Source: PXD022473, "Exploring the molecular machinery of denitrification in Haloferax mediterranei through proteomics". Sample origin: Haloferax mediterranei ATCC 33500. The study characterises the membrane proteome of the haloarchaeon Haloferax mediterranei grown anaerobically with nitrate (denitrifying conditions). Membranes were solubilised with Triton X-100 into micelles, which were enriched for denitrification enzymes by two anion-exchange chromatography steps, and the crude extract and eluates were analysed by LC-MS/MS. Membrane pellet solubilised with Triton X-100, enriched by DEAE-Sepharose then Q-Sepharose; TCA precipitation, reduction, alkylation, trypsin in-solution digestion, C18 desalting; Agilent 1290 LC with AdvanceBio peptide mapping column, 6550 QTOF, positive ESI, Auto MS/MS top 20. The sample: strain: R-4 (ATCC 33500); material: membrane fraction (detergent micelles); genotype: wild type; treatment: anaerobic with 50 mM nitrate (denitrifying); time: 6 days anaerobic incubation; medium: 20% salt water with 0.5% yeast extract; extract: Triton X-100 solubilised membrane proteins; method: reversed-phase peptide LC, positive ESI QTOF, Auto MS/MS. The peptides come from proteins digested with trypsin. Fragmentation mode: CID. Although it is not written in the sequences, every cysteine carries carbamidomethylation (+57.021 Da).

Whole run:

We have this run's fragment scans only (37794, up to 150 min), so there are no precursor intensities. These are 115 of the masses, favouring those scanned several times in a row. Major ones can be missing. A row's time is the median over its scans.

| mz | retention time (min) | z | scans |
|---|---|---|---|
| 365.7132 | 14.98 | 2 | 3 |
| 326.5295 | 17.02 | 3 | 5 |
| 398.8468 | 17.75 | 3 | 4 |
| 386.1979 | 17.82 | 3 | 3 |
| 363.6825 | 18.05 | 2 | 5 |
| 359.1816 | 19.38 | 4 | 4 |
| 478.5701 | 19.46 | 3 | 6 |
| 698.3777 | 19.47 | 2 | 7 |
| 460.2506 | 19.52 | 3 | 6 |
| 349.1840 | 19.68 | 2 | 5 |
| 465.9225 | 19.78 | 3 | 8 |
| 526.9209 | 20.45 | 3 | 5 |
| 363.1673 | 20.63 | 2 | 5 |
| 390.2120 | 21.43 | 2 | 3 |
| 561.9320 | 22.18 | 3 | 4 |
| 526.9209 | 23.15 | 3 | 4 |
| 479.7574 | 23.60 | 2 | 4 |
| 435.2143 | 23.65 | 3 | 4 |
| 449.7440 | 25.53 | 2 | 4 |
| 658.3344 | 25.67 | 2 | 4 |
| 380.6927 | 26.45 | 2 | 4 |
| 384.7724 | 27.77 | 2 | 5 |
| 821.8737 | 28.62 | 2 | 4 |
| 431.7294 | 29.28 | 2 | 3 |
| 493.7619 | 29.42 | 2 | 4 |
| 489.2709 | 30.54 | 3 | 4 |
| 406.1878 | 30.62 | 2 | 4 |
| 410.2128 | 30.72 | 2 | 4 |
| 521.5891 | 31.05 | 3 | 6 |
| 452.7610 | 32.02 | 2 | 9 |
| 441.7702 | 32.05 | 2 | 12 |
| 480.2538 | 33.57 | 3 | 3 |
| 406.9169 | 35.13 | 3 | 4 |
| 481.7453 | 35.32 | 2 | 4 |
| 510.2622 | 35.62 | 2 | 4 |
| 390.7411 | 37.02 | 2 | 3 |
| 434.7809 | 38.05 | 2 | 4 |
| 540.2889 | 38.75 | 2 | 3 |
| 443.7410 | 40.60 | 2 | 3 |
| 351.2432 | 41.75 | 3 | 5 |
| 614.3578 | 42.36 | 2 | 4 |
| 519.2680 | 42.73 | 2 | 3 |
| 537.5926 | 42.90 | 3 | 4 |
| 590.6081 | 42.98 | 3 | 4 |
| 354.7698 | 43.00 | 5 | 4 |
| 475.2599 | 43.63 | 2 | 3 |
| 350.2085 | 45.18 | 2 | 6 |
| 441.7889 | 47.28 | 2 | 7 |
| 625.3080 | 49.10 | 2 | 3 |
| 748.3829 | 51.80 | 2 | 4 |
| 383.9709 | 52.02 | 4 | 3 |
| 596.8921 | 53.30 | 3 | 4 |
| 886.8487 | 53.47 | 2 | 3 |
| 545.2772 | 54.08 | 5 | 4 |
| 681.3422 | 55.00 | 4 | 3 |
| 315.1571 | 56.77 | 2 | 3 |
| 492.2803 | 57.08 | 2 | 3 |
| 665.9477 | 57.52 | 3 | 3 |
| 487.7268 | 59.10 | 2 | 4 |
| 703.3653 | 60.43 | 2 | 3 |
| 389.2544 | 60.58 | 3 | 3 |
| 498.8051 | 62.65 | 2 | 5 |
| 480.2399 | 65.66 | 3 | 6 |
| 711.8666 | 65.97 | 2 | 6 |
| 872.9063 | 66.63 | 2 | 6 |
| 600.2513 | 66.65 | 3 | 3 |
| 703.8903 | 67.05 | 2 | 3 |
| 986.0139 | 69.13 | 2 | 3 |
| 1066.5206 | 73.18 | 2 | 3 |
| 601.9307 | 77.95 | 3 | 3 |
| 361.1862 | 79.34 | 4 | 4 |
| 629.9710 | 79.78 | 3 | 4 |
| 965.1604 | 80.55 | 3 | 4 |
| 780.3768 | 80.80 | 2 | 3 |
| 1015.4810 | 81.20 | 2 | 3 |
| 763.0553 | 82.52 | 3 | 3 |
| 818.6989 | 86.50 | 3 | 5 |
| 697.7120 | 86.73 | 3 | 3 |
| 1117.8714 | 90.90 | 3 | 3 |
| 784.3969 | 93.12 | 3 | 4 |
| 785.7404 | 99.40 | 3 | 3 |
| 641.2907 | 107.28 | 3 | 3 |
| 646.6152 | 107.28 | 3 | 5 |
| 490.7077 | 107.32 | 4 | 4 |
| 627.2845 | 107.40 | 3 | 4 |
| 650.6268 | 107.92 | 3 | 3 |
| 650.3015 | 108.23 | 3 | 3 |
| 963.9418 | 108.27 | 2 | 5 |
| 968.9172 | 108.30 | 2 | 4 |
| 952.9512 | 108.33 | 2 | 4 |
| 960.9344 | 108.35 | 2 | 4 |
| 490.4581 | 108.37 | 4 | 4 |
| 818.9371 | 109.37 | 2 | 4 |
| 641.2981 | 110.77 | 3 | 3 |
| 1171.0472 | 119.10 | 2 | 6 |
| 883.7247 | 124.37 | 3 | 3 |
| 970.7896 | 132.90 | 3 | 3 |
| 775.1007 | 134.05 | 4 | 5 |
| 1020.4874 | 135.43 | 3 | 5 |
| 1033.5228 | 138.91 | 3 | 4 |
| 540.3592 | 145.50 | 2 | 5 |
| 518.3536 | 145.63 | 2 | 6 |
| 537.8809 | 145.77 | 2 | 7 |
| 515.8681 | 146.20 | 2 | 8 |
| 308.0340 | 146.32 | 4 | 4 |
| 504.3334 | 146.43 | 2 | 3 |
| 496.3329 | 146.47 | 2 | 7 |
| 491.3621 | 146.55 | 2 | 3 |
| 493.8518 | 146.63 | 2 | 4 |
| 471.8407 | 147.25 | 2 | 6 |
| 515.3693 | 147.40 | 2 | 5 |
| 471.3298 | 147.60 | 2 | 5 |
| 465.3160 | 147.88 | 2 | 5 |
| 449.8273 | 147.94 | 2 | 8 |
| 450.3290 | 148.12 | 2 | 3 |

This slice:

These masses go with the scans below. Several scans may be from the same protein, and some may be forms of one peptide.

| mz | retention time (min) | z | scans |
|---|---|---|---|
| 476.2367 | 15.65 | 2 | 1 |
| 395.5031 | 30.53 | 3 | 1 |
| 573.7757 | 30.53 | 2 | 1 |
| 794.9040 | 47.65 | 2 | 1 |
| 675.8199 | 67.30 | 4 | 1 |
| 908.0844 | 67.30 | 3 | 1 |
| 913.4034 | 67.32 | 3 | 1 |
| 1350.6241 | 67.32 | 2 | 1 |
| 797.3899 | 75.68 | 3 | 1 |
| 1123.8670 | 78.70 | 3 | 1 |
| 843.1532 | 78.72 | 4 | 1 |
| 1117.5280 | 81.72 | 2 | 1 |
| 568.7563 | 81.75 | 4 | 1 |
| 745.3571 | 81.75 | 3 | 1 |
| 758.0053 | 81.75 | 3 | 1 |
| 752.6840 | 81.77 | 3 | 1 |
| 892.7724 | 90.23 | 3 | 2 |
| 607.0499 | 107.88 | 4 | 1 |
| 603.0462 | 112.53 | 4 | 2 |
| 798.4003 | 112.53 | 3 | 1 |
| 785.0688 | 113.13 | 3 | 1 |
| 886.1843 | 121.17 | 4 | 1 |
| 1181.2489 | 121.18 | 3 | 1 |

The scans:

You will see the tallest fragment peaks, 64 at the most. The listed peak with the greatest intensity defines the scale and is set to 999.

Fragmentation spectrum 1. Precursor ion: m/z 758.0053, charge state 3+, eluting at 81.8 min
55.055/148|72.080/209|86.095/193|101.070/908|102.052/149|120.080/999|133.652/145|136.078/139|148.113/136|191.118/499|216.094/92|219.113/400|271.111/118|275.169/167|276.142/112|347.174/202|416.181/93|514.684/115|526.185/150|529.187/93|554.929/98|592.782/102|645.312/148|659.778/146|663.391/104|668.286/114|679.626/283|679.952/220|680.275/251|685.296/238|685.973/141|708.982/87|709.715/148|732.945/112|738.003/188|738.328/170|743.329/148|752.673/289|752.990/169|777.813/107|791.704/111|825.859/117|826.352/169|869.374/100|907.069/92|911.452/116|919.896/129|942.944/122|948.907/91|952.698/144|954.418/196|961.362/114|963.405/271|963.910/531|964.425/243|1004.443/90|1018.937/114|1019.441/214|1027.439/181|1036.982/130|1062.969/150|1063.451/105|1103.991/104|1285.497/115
Suggested sequence: FAQSTSPDYDLVSCIGFAQK with a calcium ion in place of two protons (+37.947 Da); the site is not settled
How sure: 40%
Runners-up: none of these (prob. 60%)
From: ABC transporter (HFX_1477, I3R4M5), if the peptide is right
Assignments: 72.080 immonium V; 86.095 immonium L/I; 101.070 immonium Q; 120.080 immonium F; 136.078 immonium Y; 191.118 a2; 219.113 b2; 275.169 y2; 347.174 b3; 663.391 y6; 685.296 y18^3; 708.982 y19^3; 825.859 y14^2; 869.374 y15^2; 919.896 y16^2; 954.418 y17-18^2; 963.405 y17^2; 963.910 y17^2 iso1; 1018.937 y18-17^2; 1019.441 y18-17^2 iso1; 1027.439 y18^2; 1062.969 y19^2

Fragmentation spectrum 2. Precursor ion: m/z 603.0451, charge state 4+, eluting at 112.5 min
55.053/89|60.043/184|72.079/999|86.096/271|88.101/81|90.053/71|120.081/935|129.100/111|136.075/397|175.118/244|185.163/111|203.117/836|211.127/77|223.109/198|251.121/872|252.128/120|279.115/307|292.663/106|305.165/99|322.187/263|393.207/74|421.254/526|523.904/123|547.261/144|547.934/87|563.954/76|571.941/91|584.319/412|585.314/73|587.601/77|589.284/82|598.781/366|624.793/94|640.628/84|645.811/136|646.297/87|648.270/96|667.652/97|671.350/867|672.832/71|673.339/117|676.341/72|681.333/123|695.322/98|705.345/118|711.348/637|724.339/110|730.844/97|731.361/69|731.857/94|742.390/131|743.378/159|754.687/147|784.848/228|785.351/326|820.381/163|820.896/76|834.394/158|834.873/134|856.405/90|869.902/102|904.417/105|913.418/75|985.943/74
Suggested sequence: FMLVDDKLPELDNVASYVFR, carrying a calcium ion in place of two protons (+37.947 Da) at an undetermined site
How sure: 90%
Runners-up: -
From: ABC transporter (HFX_1477, I3R4M5)
Assignments: 60.043 immonium S; 72.079 immonium V; 86.096 immonium L/I; 120.081 immonium F; 136.075 immonium Y; 175.118 y1; 251.121 a2; 279.115 b2; 292.663 y4^2; 305.165 y2-17; 322.187 y2; 421.254 y3; 584.319 y4; 598.781 parent-17^4; 671.350 y5; 705.345 y12^2; 742.390 y6; 754.687 y19^3; 784.848 b13^2; 785.351 b13^2 iso1; 834.394 b14^2; 869.902 b15^2; 904.417 b16-18^2; 913.418 b16^2; 985.943 b17-18^2

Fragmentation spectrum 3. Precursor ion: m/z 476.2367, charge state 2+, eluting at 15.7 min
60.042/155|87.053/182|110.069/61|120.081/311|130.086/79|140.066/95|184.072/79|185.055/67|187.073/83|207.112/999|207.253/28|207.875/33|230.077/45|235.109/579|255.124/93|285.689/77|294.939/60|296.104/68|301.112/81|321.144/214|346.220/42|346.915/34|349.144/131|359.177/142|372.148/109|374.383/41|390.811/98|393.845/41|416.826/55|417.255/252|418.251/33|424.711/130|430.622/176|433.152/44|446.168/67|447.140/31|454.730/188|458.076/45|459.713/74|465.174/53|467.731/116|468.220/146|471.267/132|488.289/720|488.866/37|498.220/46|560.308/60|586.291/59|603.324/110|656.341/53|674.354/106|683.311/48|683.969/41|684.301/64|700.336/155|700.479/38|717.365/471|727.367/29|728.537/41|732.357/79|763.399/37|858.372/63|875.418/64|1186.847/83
Suggested sequence: SFNDAAK(+43.01)R
How sure: 90%
Runners-up: -
From: ABC transporter (HFX_1477, I3R4M5)
Assignments: 120.081 immonium F; 187.073 int DA; 207.112 a2; 230.077 int ND; 235.109 b2; 301.112 int NDA; 346.220 y2; 349.144 b3; 417.255 y3; 446.168 b4-18; 467.731 parent-17^2; 471.267 y4-17; 488.289 y4; 586.291 y5-17; 603.324 y5; 700.336 y6-17; 717.365 y6

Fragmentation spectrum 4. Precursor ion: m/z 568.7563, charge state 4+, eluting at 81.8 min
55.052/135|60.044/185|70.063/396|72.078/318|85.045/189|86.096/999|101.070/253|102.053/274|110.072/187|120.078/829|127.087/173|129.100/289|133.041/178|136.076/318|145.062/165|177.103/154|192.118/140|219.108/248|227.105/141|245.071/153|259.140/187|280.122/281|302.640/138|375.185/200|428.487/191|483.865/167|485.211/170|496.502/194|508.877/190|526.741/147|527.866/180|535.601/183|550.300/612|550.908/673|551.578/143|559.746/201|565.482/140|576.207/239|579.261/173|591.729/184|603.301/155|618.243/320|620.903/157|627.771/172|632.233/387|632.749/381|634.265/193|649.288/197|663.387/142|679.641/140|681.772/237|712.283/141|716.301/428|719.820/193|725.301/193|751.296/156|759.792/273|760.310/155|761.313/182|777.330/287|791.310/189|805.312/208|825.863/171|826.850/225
Suggested sequence: FAQSTSPDYDLVSCIGFAQK + a potassium ion in place of a proton (+37.956 Da) (site open)
How sure: 35%
Runners-up: none of these (prob. 65%)
From: ABC transporter (HFX_1477, I3R4M5), if the peptide is right
Assignments: 60.044 immonium S; 70.063 immonium P; 72.078 immonium V; 86.096 immonium L/I; 101.070 immonium Q; 129.100 y1-18; 133.041 immonium C(cam); 136.076 immonium Y; 550.300 y5; 663.387 y6; 719.820 y12^2; 777.330 y13^2; 825.863 y14^2

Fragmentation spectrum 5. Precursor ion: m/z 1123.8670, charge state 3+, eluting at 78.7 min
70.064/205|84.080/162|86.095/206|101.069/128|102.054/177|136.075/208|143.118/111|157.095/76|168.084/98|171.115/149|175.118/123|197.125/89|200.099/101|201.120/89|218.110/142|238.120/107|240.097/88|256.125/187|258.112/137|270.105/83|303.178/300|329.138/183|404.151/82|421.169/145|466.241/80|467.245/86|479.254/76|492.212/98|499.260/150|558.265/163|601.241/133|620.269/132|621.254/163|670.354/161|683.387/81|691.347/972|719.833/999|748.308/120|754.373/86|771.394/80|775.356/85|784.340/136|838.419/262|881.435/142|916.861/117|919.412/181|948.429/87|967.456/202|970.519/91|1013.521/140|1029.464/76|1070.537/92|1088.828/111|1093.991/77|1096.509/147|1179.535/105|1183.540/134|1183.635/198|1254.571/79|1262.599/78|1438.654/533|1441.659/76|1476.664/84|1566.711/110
Suggested sequence: GIEQAK(+43.01)TELGIEYQEAQPSASEEFPQYQR
How sure: 90%
Runners-up: -
From: ABC transporter (HFX_1477, I3R4M5)
Assignments: 70.064 immonium P; 86.095 immonium L/I; 102.054 immonium E; 136.075 immonium Y; 143.118 a2; 171.115 b2; 175.118 y1; 303.178 y2; 421.169 int EYQ; 466.241 y3; 492.212 int YQEA; 499.260 b5; 670.354 b6; 691.347 y5; 719.833 y12^2; 754.373 b7-17; 771.394 b7; 775.356 y13-17^2; 838.419 y6; 967.456 y7; 1013.521 b9; 1029.464 y17^2; 1070.537 b10; 1093.991 y18^2; 1096.509 y8; 1183.540 y9; 1183.635 b11; 1254.571 y10; 1438.654 y12; 1566.711 y13

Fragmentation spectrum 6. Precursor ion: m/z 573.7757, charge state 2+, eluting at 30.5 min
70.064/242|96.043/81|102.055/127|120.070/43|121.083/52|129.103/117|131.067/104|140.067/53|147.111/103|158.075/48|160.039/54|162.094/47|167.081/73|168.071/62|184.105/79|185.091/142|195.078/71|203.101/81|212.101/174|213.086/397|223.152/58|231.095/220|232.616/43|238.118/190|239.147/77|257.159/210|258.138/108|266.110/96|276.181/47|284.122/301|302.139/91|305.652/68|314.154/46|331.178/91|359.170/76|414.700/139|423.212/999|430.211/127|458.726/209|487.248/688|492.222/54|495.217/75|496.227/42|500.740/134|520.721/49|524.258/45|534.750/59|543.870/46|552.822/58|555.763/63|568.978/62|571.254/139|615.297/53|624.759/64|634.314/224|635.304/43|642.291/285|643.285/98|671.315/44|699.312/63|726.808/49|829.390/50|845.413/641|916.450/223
Suggested sequence: ETAPNFPDQK
How sure: 99%
Runners-up: -
From: ABC transporter (HFX_1477, I3R4M5)
Assignments: 70.064 immonium P; 102.055 a1; 129.103 y1-18; 147.111 y1; 203.101 a2; 212.101 int PN; 213.086 b2-18; 231.095 b2; 257.159 y2-18; 284.122 b3-18; 302.139 b3; 359.170 int PNF; 414.700 y7-17^2; 423.212 y7^2; 458.726 y8^2; 487.248 y4; 495.217 b5-18; 500.740 y9-17^2; 634.314 y5; 642.291 b6-18; 643.285 b6-17; 845.413 y7; 916.450 y8

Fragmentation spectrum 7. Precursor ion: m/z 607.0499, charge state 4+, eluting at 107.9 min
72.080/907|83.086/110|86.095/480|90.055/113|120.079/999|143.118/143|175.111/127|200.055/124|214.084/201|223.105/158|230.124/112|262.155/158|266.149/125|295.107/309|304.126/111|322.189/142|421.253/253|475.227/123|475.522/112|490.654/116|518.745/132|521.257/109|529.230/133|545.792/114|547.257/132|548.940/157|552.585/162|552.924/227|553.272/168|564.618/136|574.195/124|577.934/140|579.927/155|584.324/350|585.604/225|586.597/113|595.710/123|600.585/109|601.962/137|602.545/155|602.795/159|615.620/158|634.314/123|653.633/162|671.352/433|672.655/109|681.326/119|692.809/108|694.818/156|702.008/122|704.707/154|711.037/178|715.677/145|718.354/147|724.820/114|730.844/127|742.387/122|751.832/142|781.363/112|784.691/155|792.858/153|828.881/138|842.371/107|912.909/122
Suggested sequence: FM(+15.99)LVDDKLPELDNVASYVFR, carrying a calcium ion in place of two protons (+37.947 Da) at an undetermined site
How sure: 40%
Runners-up: none of these (prob. 60%)
From: ABC transporter (HFX_1477, I3R4M5), if the peptide is right
Assignments: 72.080 immonium V; 86.095 immonium L/I; 120.079 immonium F; 295.107 b2; 322.189 y2; 421.253 y3; 584.324 y4; 601.962 y15^3; 602.545 parent-18^4; 602.795 b10^2; 671.352 y5; 742.387 y6; 792.858 b13^2; 842.371 b14^2; 912.909 b16-17^2

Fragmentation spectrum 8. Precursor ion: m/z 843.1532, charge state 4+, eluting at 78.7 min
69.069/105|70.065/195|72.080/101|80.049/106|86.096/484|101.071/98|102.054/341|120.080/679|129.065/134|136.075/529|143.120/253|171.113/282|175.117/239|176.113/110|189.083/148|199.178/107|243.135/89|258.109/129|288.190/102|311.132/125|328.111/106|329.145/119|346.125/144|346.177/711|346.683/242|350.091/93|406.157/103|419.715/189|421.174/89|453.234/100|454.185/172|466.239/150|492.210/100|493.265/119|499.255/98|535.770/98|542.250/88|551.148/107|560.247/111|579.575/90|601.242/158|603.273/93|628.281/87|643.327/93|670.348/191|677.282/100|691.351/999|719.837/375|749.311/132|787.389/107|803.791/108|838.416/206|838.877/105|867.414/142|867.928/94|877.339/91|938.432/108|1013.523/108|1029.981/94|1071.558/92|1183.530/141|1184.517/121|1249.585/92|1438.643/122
Suggested sequence: GIEQAK(+43.01)TELGIEYQEAQPSASEEFPQYQR
How sure: 40%
Runners-up: none of these (prob. 60%)
From: ABC transporter (HFX_1477, I3R4M5), if the peptide is right
Assignments: 70.065 immonium P; 86.096 immonium L/I; 101.071 immonium Q; 102.054 immonium E; 120.080 immonium F; 136.075 immonium Y; 143.120 a2; 171.113 b2; 175.117 y1; 243.135 int IE; 258.109 int EQ; 311.132 int EQA-18; 328.111 int SEE-18; 329.145 int EQA; 346.125 int SEE; 346.177 y5^2; 406.157 int EEF; 419.715 y6^2; 466.239 y3; 492.210 int YQEA; 499.255 b5; 535.770 b10^2; 601.242 int PSASEE; 670.348 b6; 691.351 y5; 719.837 y12^2; 838.416 y6; 1013.523 b9; 1183.530 y9; 1438.643 y12

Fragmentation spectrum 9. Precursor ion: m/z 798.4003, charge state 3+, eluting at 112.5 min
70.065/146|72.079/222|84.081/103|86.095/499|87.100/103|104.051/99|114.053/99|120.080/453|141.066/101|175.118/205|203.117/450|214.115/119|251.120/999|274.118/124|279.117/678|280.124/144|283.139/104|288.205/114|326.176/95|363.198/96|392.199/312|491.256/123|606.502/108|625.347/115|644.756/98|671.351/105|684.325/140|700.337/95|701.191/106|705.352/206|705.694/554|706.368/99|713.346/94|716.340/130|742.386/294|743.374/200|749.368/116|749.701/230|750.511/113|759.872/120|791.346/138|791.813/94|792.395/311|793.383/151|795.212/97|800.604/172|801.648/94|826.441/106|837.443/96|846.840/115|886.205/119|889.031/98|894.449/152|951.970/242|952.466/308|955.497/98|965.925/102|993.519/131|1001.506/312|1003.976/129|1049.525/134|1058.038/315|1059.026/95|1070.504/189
Suggested sequence: FMLVDDKLPELDNVASYVFR, carrying a sodium ion in place of a proton (+21.982 Da) at an undetermined site
How sure: 40%
Runners-up: none of these (prob. 60%)
From: ABC transporter (HFX_1477, I3R4M5), if the peptide is right
Assignments: 70.065 immonium P; 72.079 immonium V; 84.081 immonium K-17; 86.095 immonium L/I; 87.100 immonium L/I iso1; 104.051 immonium M; 120.080 immonium F; 175.118 y1; 251.120 a2; 279.117 b2; 392.199 b3; 671.351 y5; 705.694 y18^3; 716.340 y12^2; 742.386 y6; 792.395 parent-18^3; 894.449 y15^2; 951.970 y16^2; 952.466 y16^2 iso1; 955.497 y8; 1001.506 y17^2; 1049.525 y18-17^2; 1058.038 y18^2

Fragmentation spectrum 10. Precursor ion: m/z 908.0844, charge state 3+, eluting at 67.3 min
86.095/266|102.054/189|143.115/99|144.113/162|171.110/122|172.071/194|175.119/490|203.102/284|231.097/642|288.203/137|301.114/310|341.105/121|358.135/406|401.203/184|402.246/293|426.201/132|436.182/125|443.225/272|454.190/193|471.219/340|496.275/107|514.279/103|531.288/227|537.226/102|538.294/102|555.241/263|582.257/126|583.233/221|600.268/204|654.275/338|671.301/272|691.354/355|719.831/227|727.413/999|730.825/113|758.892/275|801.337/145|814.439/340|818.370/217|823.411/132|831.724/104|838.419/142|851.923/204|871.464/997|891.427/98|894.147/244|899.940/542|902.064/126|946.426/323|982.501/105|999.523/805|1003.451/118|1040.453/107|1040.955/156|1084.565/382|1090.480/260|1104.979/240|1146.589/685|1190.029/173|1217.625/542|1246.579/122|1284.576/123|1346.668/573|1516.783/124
Suggested sequence: TELGIEYQEAQPSASEEFPQYQR with a sodium ion in place of a proton (+21.982 Da); the site is not settled
How sure: 40%
Runners-up: none of these (prob. 60%)
From: ABC transporter (HFX_1477, I3R4M5), if the peptide is right
Assignments: 86.095 immonium L/I; 102.054 immonium E; 175.119 y1; 203.102 a2; 231.097 b2; 401.203 b4; 496.275 b5-18; 514.279 b5; 671.301 y11^2; 691.354 y5; 719.831 y12^2; 838.419 y6; 902.064 parent-18^3; 1040.453 y17^2; 1040.955 y17^2 iso1; 1104.979 y18^2; 1190.029 y20^2; 1246.579 y21^2; 1284.576 b11

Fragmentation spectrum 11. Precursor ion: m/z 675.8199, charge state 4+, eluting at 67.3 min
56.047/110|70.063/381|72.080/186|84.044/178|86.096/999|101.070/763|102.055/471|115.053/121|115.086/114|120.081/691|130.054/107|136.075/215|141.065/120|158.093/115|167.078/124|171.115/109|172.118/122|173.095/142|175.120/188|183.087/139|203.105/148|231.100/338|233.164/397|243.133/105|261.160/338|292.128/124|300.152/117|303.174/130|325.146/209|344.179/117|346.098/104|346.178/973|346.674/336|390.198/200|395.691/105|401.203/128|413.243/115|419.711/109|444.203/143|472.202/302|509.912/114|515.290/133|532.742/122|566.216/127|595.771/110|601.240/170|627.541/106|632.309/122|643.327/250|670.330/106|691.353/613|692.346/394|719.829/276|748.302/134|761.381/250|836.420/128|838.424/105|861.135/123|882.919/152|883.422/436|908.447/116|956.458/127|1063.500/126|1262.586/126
Compared with scan 5, this peptide measures about 669.33 Da lighter. The peaks in common include that scan's y1, y2, y5, y6 and y12^2. Shifted by that mass: scan 5's b10 to 401.203 (b4 here).
Suggested sequence: TELGIEYQEAQPSASEEFPQYQR
How sure: 90%
Runners-up: -
From: ABC transporter (HFX_1477, I3R4M5)
Assignments: 70.063 immonium P; 84.044 immonium E-18; 86.096 immonium L/I; 101.070 immonium Q; 102.055 immonium E; 120.081 immonium F; 136.075 immonium Y; 158.093 y1-17; 175.120 y1; 203.105 a2; 231.100 b2; 243.133 int EL; 292.128 int YQ; 300.152 int ELG; 303.174 y2; 344.179 b3; 346.178 y5^2; 401.203 b4; 419.711 y6^2; 472.202 int PSASE; 643.327 b6; 691.353 y5; 719.829 y12^2; 838.424 y6; 1063.500 b9; 1262.586 b11

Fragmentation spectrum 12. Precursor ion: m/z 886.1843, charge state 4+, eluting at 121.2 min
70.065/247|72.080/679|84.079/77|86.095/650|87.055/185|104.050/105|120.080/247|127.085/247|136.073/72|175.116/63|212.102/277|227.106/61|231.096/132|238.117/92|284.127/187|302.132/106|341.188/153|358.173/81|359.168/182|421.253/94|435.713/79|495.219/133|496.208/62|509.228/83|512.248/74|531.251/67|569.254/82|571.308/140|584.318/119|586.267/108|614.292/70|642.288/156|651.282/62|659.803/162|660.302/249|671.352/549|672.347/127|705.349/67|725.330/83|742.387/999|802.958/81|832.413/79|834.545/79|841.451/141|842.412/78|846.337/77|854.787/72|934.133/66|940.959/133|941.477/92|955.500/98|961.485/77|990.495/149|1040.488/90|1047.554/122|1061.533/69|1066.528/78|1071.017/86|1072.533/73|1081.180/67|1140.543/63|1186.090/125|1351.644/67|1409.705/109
Relative to scan 2, this peptide measures about 1132.56 Da heavier. The peaks in common include scan 2's y1, y3, y4, y5, y6 and y12^2.
Suggested sequence: ETAPNFPDQK(+43.01)FMLVDDKLPELDNVASYVFR
How sure: 85%
Runners-up: none of these (prob. 15%)
From: ABC transporter (HFX_1477, I3R4M5)
Assignments: 70.065 immonium P; 72.080 immonium V; 84.079 immonium K-17; 86.095 immonium L/I; 87.055 immonium N; 104.050 immonium M; 120.080 immonium F; 136.073 immonium Y; 175.116 y1; 212.102 int PN; 231.096 b2; 284.127 b3-18; 302.132 b3; 359.168 int PNF; 421.253 y3; 495.219 b5-18; 496.208 b5-17; 569.254 int PELDN; 584.318 y4; 586.267 b10^2; 642.288 b6-18; 651.282 b11-17^2; 659.803 b11^2; 660.302 b6; 671.352 y5; 705.349 y12^2; 725.330 b12^2; 742.387 y6; 841.451 y7; 934.133 b24^3; 940.959 y16^2; 955.500 y8; 961.485 y24^3; 990.495 y17^2; 1186.090 y20^2; 1409.705 y12

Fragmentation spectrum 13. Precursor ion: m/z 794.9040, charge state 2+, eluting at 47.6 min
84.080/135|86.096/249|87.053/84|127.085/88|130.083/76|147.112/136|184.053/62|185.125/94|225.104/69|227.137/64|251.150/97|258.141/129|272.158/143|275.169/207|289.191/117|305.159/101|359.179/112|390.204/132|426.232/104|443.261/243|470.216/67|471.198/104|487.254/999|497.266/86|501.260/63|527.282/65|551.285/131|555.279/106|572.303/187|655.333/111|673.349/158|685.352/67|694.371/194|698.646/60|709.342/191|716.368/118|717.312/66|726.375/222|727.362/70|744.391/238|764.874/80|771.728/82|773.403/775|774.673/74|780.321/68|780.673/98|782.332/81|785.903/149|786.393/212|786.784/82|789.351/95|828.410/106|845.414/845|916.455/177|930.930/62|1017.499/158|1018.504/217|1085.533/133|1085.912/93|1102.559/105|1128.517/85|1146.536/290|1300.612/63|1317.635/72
Against scan 6, this peptide measures about 442.26 Da heavier. Shared peaks include scan 6's y1, y4, y7 and y8. Shifted by that mass: scan 6's b2 to 673.349 (b6 here), b3 to 744.391 (b7 here).
Suggested sequence: SALK(+43.01)ETAPNFPDQK
How sure: 75%
Runners-up: (+43.01)-SALKETAPNFPDQK (prob. 15%)
Too few site-determining ions to place the modification firmly.
From: ABC transporter (HFX_1477, I3R4M5)
Assignments for the leading candidate: 84.080 immonium K-17; 86.096 immonium L/I; 147.112 y1; 258.141 y2-17; 272.158 b3; 275.169 y2; 390.204 y3; 426.232 b4-17; 443.261 b4; 470.216 y4-17; 487.254 y4; 555.279 b5-17; 572.303 b5; 655.333 b6-18; 673.349 b6; 726.375 b7-18; 727.362 b7-17; 744.391 b7; 785.903 parent-18^2; 786.393 parent-17^2; 845.414 y7; 916.455 y8; 1017.499 y9; 1085.533 b10-17; 1102.559 b10; 1128.517 y10-18; 1146.536 y10; 1300.612 y11-17; 1317.635 y11

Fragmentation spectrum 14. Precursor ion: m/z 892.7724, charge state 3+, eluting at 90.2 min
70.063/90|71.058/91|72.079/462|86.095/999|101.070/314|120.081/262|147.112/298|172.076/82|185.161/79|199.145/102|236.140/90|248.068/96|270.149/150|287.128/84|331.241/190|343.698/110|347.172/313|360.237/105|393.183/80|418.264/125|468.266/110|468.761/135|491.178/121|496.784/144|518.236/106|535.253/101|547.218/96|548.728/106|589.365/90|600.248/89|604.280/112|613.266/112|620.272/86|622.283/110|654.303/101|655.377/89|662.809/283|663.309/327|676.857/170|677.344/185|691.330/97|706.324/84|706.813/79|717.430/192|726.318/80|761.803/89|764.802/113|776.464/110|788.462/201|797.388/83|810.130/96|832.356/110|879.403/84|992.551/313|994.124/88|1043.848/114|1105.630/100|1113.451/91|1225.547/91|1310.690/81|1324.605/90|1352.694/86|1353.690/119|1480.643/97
Suggested sequence: FAQSTSPDYDLVSCIGFAQK(+43.01)SALK
How sure: 90%
Runners-up: -
From: ABC transporter (HFX_1477, I3R4M5)
Assignments: 70.063 immonium P; 72.079 immonium V; 86.095 immonium L/I; 101.070 immonium Q; 120.081 immonium F; 147.112 y1; 248.068 int SC; 347.172 b3; 418.264 y4; 468.266 y8^2; 491.178 int PDYD; 496.784 y9^2; 535.253 b5; 589.365 y5; 604.280 b6-18; 622.283 b6; 676.857 y12^2; 717.430 y6; 788.462 y7; 992.551 y9; 1105.630 y10; 1225.547 b11; 1324.605 b12; 1352.694 y12; 1353.690 y12 iso1

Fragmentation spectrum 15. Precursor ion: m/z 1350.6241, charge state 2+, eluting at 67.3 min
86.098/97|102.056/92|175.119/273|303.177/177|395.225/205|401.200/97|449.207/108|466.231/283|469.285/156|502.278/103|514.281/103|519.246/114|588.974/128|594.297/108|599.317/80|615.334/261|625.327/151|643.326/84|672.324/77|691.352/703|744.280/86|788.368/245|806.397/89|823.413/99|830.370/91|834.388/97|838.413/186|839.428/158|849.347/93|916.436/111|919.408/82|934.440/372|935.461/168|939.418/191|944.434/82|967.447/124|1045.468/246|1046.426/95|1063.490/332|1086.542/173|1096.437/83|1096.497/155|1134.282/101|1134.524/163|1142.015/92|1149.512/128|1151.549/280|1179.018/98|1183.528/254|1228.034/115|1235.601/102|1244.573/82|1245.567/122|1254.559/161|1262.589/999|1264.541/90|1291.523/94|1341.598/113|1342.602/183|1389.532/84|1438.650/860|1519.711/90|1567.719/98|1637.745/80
The same neutral mass as scan 11, at another charge and at about the same time. Recurring here: that scan's b4, b6, b9, b11, y1, y2, y5 and y6.
Suggested sequence: TELGIEYQEAQPSASEEFPQYQR
How sure: 99%
Runners-up: -
From: ABC transporter (HFX_1477, I3R4M5)
Assignments: 86.098 immonium L/I; 175.119 y1; 303.177 y2; 401.200 b4; 449.207 y3-17; 466.231 y3; 514.281 b5; 594.297 y4; 615.334 a6; 625.327 b6-18; 643.326 b6; 691.352 y5; 788.368 b7-18; 806.397 b7; 838.413 y6; 916.436 b8-18; 934.440 b8; 939.418 y16-17^2; 967.447 y7; 1045.468 b9-18; 1063.490 b9; 1096.497 y8; 1134.524 b10; 1142.015 y19-17^2; 1179.018 y20^2; 1183.528 y9; 1244.573 b11-18; 1245.567 b11-17; 1254.559 y10; 1262.589 b11; 1341.598 y11; 1342.602 b12-17; 1438.650 y12; 1637.745 y14

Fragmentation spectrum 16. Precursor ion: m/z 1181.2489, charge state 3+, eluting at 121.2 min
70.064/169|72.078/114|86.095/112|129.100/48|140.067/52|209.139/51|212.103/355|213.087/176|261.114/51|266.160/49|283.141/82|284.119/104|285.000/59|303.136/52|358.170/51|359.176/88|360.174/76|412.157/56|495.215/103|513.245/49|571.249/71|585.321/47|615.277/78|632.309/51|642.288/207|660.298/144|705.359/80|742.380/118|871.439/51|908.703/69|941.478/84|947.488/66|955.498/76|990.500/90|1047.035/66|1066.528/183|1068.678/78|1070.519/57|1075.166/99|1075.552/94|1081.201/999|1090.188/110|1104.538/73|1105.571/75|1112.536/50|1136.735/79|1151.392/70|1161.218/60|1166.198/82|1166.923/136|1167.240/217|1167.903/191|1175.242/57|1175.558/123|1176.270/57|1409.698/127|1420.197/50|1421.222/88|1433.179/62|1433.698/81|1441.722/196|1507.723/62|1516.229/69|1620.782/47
Suggested sequence: ETAPNFPDQK(+43.01)FMLVDDKLPELDNVASYVFR
How sure: 35%
Runners-up: none of these (prob. 65%)
From: ABC transporter (HFX_1477, I3R4M5), if the peptide is right
Assignments: 70.064 immonium P; 72.078 immonium V; 86.095 immonium L/I; 213.087 b2-18; 283.141 int APN; 284.119 b3-18; 495.215 b5-18; 571.249 int PNFPD; 642.288 b6-18; 660.298 b6; 705.359 y12^2; 742.380 y6; 955.498 y8; 990.500 y17^2; 1047.035 y18^2; 1070.519 y9; 1104.538 y28^3; 1175.242 parent-18^3; 1175.558 parent-17^3; 1409.698 y12; 1433.179 y24-17^2; 1441.722 y24^2; 1620.782 y27^2

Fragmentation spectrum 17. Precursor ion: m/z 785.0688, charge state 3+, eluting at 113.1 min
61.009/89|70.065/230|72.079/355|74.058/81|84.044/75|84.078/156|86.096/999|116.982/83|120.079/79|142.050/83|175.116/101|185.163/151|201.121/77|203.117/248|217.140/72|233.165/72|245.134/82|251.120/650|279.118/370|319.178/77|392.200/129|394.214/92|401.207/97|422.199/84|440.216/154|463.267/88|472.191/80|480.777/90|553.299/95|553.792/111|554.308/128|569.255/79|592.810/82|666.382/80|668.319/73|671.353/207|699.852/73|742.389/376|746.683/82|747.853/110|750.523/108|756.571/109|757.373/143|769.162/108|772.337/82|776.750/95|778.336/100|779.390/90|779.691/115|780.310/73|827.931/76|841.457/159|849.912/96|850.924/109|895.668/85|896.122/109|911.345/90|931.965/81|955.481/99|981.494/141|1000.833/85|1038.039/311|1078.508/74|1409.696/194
Suggested sequence: FMLVD(-18.01)DKLPELDNVASYVFR
How sure: 20%
Runners-up: FMLVDD(-18.01)KLPELDNVASYVFR (prob. 20%); none of these (prob. 60%)
Too few site-determining ions to place the modification firmly.
From: ABC transporter (HFX_1477, I3R4M5), if the peptide is right
Assignments for the leading candidate: 70.065 immonium P; 72.079 immonium V; 84.044 immonium E-18; 86.096 immonium L/I; 120.079 immonium F; 175.116 y1; 251.120 a2; 279.118 b2; 392.200 b3; 440.216 int VD(-18.01)DK; 569.255 int PELDN; 668.319 int PELDNV; 671.353 y5; 699.852 b12^2; 742.389 y6; 779.390 parent-17^3; 841.457 y7; 931.965 y16^2; 955.481 y8; 981.494 y17^2; 1038.039 y18^2; 1409.696 y12

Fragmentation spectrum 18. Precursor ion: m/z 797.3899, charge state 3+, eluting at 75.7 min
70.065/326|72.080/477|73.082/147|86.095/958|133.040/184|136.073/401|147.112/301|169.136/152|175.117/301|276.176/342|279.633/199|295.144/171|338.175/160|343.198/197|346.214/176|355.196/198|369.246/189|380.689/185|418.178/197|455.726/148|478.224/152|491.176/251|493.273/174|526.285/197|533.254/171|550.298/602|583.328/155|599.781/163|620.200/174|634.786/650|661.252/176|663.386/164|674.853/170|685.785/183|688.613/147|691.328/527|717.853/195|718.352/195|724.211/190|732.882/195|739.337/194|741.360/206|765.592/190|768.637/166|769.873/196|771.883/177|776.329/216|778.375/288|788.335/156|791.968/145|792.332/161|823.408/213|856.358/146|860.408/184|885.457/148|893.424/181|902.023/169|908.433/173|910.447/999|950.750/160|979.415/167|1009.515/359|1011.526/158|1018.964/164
Suggested sequence: RFAQSTSPDYDLVSCIGFAQK
How sure: 99%
Runners-up: -
From: ABC transporter (HFX_1477, I3R4M5)
Assignments: 70.065 immonium P; 72.080 immonium V; 86.095 immonium L/I; 136.073 immonium Y; 147.112 y1; 346.214 y3; 380.689 b7-18^2; 418.178 int SCIG; 455.726 y8^2; 491.176 int PDYD; 493.273 y4; 550.298 y5; 634.786 b11^2; 663.386 y6; 691.328 b12^2; 778.375 b7; 823.408 y7; 893.424 y8-17; 910.447 y8; 1009.515 y9

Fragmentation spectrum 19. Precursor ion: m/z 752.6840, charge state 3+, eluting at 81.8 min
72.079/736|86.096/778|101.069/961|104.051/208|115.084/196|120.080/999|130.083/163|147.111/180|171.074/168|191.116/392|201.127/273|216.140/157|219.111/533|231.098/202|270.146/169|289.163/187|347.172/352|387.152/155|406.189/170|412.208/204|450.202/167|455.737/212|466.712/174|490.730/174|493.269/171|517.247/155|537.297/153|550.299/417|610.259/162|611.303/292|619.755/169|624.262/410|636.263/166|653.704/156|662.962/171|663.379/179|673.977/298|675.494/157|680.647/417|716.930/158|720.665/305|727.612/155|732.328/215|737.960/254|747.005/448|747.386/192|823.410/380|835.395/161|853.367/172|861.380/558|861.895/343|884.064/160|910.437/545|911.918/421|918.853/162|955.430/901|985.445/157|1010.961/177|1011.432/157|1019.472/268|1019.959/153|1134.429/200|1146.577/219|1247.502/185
Relative to scan 18, the neutral mass is about 134.12 Da lighter. The peaks in common include scan 18's y1, y4, y5, y6, y7 and y8.
Suggested sequence: FAQSTSPDYDLVSCIGFAQK with a sodium ion in place of a proton (+21.982 Da) (unlocalised)
How sure: 90%
Runners-up: -
From: ABC transporter (HFX_1477, I3R4M5)
Assignments: 72.079 immonium V; 86.096 immonium L/I; 101.069 immonium Q; 120.080 immonium F; 130.083 y1-17; 147.111 y1; 191.116 a2; 219.111 b2; 347.172 b3; 412.208 y7^2; 493.269 y4; 517.247 b5-18; 550.299 y5; 663.379 y6; 747.005 parent-17^3; 823.410 y7; 861.380 y15^2; 910.437 y8; 911.918 y16^2; 955.430 y17^2; 1010.961 y18-17^2; 1019.472 y18^2; 1134.429 b10; 1247.502 b11

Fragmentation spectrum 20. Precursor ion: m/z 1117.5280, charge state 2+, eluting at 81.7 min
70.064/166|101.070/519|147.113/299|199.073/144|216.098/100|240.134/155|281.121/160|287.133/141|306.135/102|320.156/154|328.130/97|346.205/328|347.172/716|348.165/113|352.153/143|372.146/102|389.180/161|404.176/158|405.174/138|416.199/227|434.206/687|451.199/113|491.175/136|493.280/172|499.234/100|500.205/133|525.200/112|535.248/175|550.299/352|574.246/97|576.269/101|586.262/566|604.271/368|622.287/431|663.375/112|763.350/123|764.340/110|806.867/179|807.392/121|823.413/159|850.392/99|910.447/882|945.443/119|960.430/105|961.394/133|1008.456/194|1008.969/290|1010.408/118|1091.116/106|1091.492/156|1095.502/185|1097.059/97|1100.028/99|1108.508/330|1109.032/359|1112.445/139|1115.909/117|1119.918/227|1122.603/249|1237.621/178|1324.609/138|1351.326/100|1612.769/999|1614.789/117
Relative to scan 19, this peptide measures about 21.99 Da lighter. Shared peaks include scan 19's b3, y1, y4, y5, y6, y7 and y8. Shifted by that mass, divided by the ion's charge: that scan's b10 to 1112.445, y15^2 to 850.392, y18^2 to 1008.456.
Suggested sequence: FAQSTSPDYDLVSCIGFAQK
How sure: 99%
Runners-up: -
From: ABC transporter (HFX_1477, I3R4M5)
Assignments: 70.064 immonium P; 101.070 immonium Q; 147.113 y1; 216.098 int QS; 287.133 int AQS; 346.205 y3; 347.172 b3; 404.176 int QSTS; 416.199 b4-18; 434.206 b4; 491.175 int PDYD; 493.280 y4; 535.248 b5; 550.299 y5; 604.271 b6-18; 622.287 b6; 663.375 y6; 823.413 y7; 850.392 y15^2; 910.447 y8; 1008.456 y18^2; 1108.508 parent-18^2; 1109.032 parent-17^2; 1112.445 b10; 1122.603 y10; 1237.621 y11; 1324.609 b12; 1612.769 y14

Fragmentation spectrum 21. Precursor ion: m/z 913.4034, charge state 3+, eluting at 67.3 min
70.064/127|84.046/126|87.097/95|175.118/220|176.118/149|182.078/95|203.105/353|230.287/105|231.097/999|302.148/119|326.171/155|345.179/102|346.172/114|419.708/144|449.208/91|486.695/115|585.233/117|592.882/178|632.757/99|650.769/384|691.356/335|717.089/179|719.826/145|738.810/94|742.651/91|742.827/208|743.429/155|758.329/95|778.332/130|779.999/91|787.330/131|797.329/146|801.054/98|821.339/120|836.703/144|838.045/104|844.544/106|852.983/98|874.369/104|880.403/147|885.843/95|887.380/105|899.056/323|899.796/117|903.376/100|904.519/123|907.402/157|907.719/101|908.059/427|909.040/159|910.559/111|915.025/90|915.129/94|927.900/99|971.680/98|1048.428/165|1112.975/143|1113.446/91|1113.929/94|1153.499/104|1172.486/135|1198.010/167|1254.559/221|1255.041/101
Suggested sequence: TELGIEYQEAQPSASEEFPQYQR with a calcium ion in place of two protons (+37.947 Da) (unlocalised)
How sure: 40%
Runners-up: none of these (prob. 60%)
From: ABC transporter (HFX_1477, I3R4M5), if the peptide is right
Assignments: 70.064 immonium P; 175.118 y1; 203.105 a2; 231.097 b2; 326.171 b3-18; 419.708 y6^2; 449.208 y3-17; 691.356 y5; 719.826 y12^2; 836.703 y21^3; 907.402 parent-18^3; 907.719 parent-17^3; 1112.975 y18^2; 1172.486 b10; 1198.010 y20^2; 1254.559 y10

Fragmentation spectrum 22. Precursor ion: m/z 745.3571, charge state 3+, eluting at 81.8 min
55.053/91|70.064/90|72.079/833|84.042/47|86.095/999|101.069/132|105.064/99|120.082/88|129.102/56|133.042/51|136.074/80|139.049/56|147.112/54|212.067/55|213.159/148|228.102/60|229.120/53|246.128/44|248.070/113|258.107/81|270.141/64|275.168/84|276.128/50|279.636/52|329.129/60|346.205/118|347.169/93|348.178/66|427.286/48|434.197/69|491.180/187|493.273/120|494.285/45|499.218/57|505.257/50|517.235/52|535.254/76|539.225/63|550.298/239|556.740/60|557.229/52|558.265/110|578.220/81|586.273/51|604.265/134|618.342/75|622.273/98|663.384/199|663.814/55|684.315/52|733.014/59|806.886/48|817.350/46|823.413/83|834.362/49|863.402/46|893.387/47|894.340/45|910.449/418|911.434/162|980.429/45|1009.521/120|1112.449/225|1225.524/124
Same neutral mass as scan 20, in a different charge state and at about the same time. Recurring here: scan 20's b10, y1, y3, y4, y5, y6, y7 and y8.
Suggested sequence: FAQSTSPDYDLVSCIGFAQK
How sure: 99%
Runners-up: -
From: ABC transporter (HFX_1477, I3R4M5)
Assignments: 70.064 immonium P; 72.079 immonium V; 86.095 immonium L/I; 120.082 immonium F; 129.102 y1-18; 133.042 immonium C(cam); 136.074 immonium Y; 147.112 y1; 213.159 int LV; 248.070 int SC; 275.168 y2; 346.205 y3; 347.169 b3; 434.197 b4; 493.273 y4; 505.257 y9^2; 517.235 b5-18; 535.254 b5; 550.298 y5; 604.265 b6-18; 622.273 b6; 663.384 y6; 806.886 y14^2; 817.350 b8-17; 823.413 y7; 834.362 b8; 910.449 y8; 1009.521 y9; 1112.449 b10; 1225.524 b11

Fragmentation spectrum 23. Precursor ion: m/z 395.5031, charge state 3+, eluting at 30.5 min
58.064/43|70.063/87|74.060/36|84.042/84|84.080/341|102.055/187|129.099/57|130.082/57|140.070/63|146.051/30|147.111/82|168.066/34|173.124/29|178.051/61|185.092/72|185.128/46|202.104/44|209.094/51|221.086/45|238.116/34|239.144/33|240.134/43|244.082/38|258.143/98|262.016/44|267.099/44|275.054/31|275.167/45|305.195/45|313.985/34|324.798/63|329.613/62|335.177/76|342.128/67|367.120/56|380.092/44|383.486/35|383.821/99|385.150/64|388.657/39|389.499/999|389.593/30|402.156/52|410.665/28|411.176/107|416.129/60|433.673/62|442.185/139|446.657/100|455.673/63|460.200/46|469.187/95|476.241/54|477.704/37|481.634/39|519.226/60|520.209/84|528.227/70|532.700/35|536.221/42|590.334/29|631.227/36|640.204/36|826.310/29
Compared with scan 6, this peptide measures about 37.95 Da heavier. Recurring here: that scan's y1. Moved by the same mass, divided by the ion's charge: scan 6's y7^2 to 442.185, y8^2 to 477.704.
Suggested sequence: ETAPNFPDQK with a calcium ion in place of two protons (+37.947 Da); the site is not settled
How sure: 90%
Runners-up: -
From: ABC transporter (HFX_1477, I3R4M5)
Assignments: 70.063 immonium P; 74.060 y1^2; 84.080 immonium K-17; 102.055 a1; 147.111 y1; 258.143 y2-17; 275.167 y2; 385.150 y6-17^2; 389.499 parent-18^3; 433.673 y7-17^2; 442.185 y7^2; 469.187 y8-17^2; 477.704 y8^2; 519.226 y9-18^2; 528.227 y9^2

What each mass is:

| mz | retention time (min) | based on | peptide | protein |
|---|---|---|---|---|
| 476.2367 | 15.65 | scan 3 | SFNDAAK(+43.01)R | ABC transporter (I3R4M5) |
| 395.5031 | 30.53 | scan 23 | ETAPNFPDQK with a calcium ion in place of two protons (+37.947 Da) (unlocalised) | ABC transporter (I3R4M5) |
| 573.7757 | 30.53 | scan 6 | ETAPNFPDQK | ABC transporter (I3R4M5) |
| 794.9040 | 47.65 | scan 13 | SALK(+43.01)ETAPNFPDQK (site uncertain) | ABC transporter (I3R4M5) |
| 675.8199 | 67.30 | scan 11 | TELGIEYQEAQPSASEEFPQYQR | ABC transporter (I3R4M5) |
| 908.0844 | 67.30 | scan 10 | TELGIEYQEAQPSASEEFPQYQR with a sodium ion in place of a proton (+21.982 Da); the site is not settled (only a guess) | ABC transporter (I3R4M5), if the peptide is right |
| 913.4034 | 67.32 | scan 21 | TELGIEYQEAQPSASEEFPQYQR + a calcium ion in place of two protons (+37.947 Da) (site open) (only a guess) | ABC transporter (I3R4M5), if the peptide is right |
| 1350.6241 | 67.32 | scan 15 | TELGIEYQEAQPSASEEFPQYQR | ABC transporter (I3R4M5) |
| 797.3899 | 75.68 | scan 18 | RFAQSTSPDYDLVSCIGFAQK | ABC transporter (I3R4M5) |
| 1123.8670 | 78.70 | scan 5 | GIEQAK(+43.01)TELGIEYQEAQPSASEEFPQYQR | ABC transporter (I3R4M5) |
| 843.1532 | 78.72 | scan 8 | GIEQAK(+43.01)TELGIEYQEAQPSASEEFPQYQR (only a guess) | ABC transporter (I3R4M5), if the peptide is right |
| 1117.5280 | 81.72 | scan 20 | FAQSTSPDYDLVSCIGFAQK | ABC transporter (I3R4M5) |
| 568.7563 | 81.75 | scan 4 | FAQSTSPDYDLVSCIGFAQK, carrying a potassium ion in place of a proton (+37.956 Da) at an undetermined site (only a guess) | ABC transporter (I3R4M5), if the peptide is right |
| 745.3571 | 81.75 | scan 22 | FAQSTSPDYDLVSCIGFAQK | ABC transporter (I3R4M5) |
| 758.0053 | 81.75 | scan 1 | FAQSTSPDYDLVSCIGFAQK and a calcium ion in place of two protons (+37.947 Da), position not fixed by the fragments (only a guess) | ABC transporter (I3R4M5), if the peptide is right |
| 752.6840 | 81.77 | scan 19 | FAQSTSPDYDLVSCIGFAQK + a sodium ion in place of a proton (+21.982 Da) (site open) | ABC transporter (I3R4M5) |
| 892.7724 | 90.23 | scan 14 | FAQSTSPDYDLVSCIGFAQK(+43.01)SALK | ABC transporter (I3R4M5) |
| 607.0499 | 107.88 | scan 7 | FM(+15.99)LVDDKLPELDNVASYVFR with a calcium ion in place of two protons (+37.947 Da); the site is not settled (only a guess) | ABC transporter (I3R4M5), if the peptide is right |
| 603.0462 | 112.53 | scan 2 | FMLVDDKLPELDNVASYVFR with a calcium ion in place of two protons (+37.947 Da) (unlocalised) | ABC transporter (I3R4M5) |
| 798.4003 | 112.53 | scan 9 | FMLVDDKLPELDNVASYVFR + a sodium ion in place of a proton (+21.982 Da) (site open) (only a guess) | ABC transporter (I3R4M5), if the peptide is right |
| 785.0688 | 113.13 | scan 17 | FMLVD(-18.01)DKLPELDNVASYVFR (only a guess) | ABC transporter (I3R4M5), if the peptide is right |
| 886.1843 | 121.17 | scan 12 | ETAPNFPDQK(+43.01)FMLVDDKLPELDNVASYVFR | ABC transporter (I3R4M5) |
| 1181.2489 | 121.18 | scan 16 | ETAPNFPDQK(+43.01)FMLVDDKLPELDNVASYVFR (only a guess) | ABC transporter (I3R4M5), if the peptide is right |

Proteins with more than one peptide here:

- Scans 2, 3, 5, 6, 11, 12, 13, 14, 15, 18, 19, 20, 22 and 23: 10 peptides of ABC transporter (HFX_1477, I3R4M5). These scans cover residues 71-162 of its 374 residues. Scans 1, 4, 7, 8, 9, 10, 16, 17 and 21 may belong here too.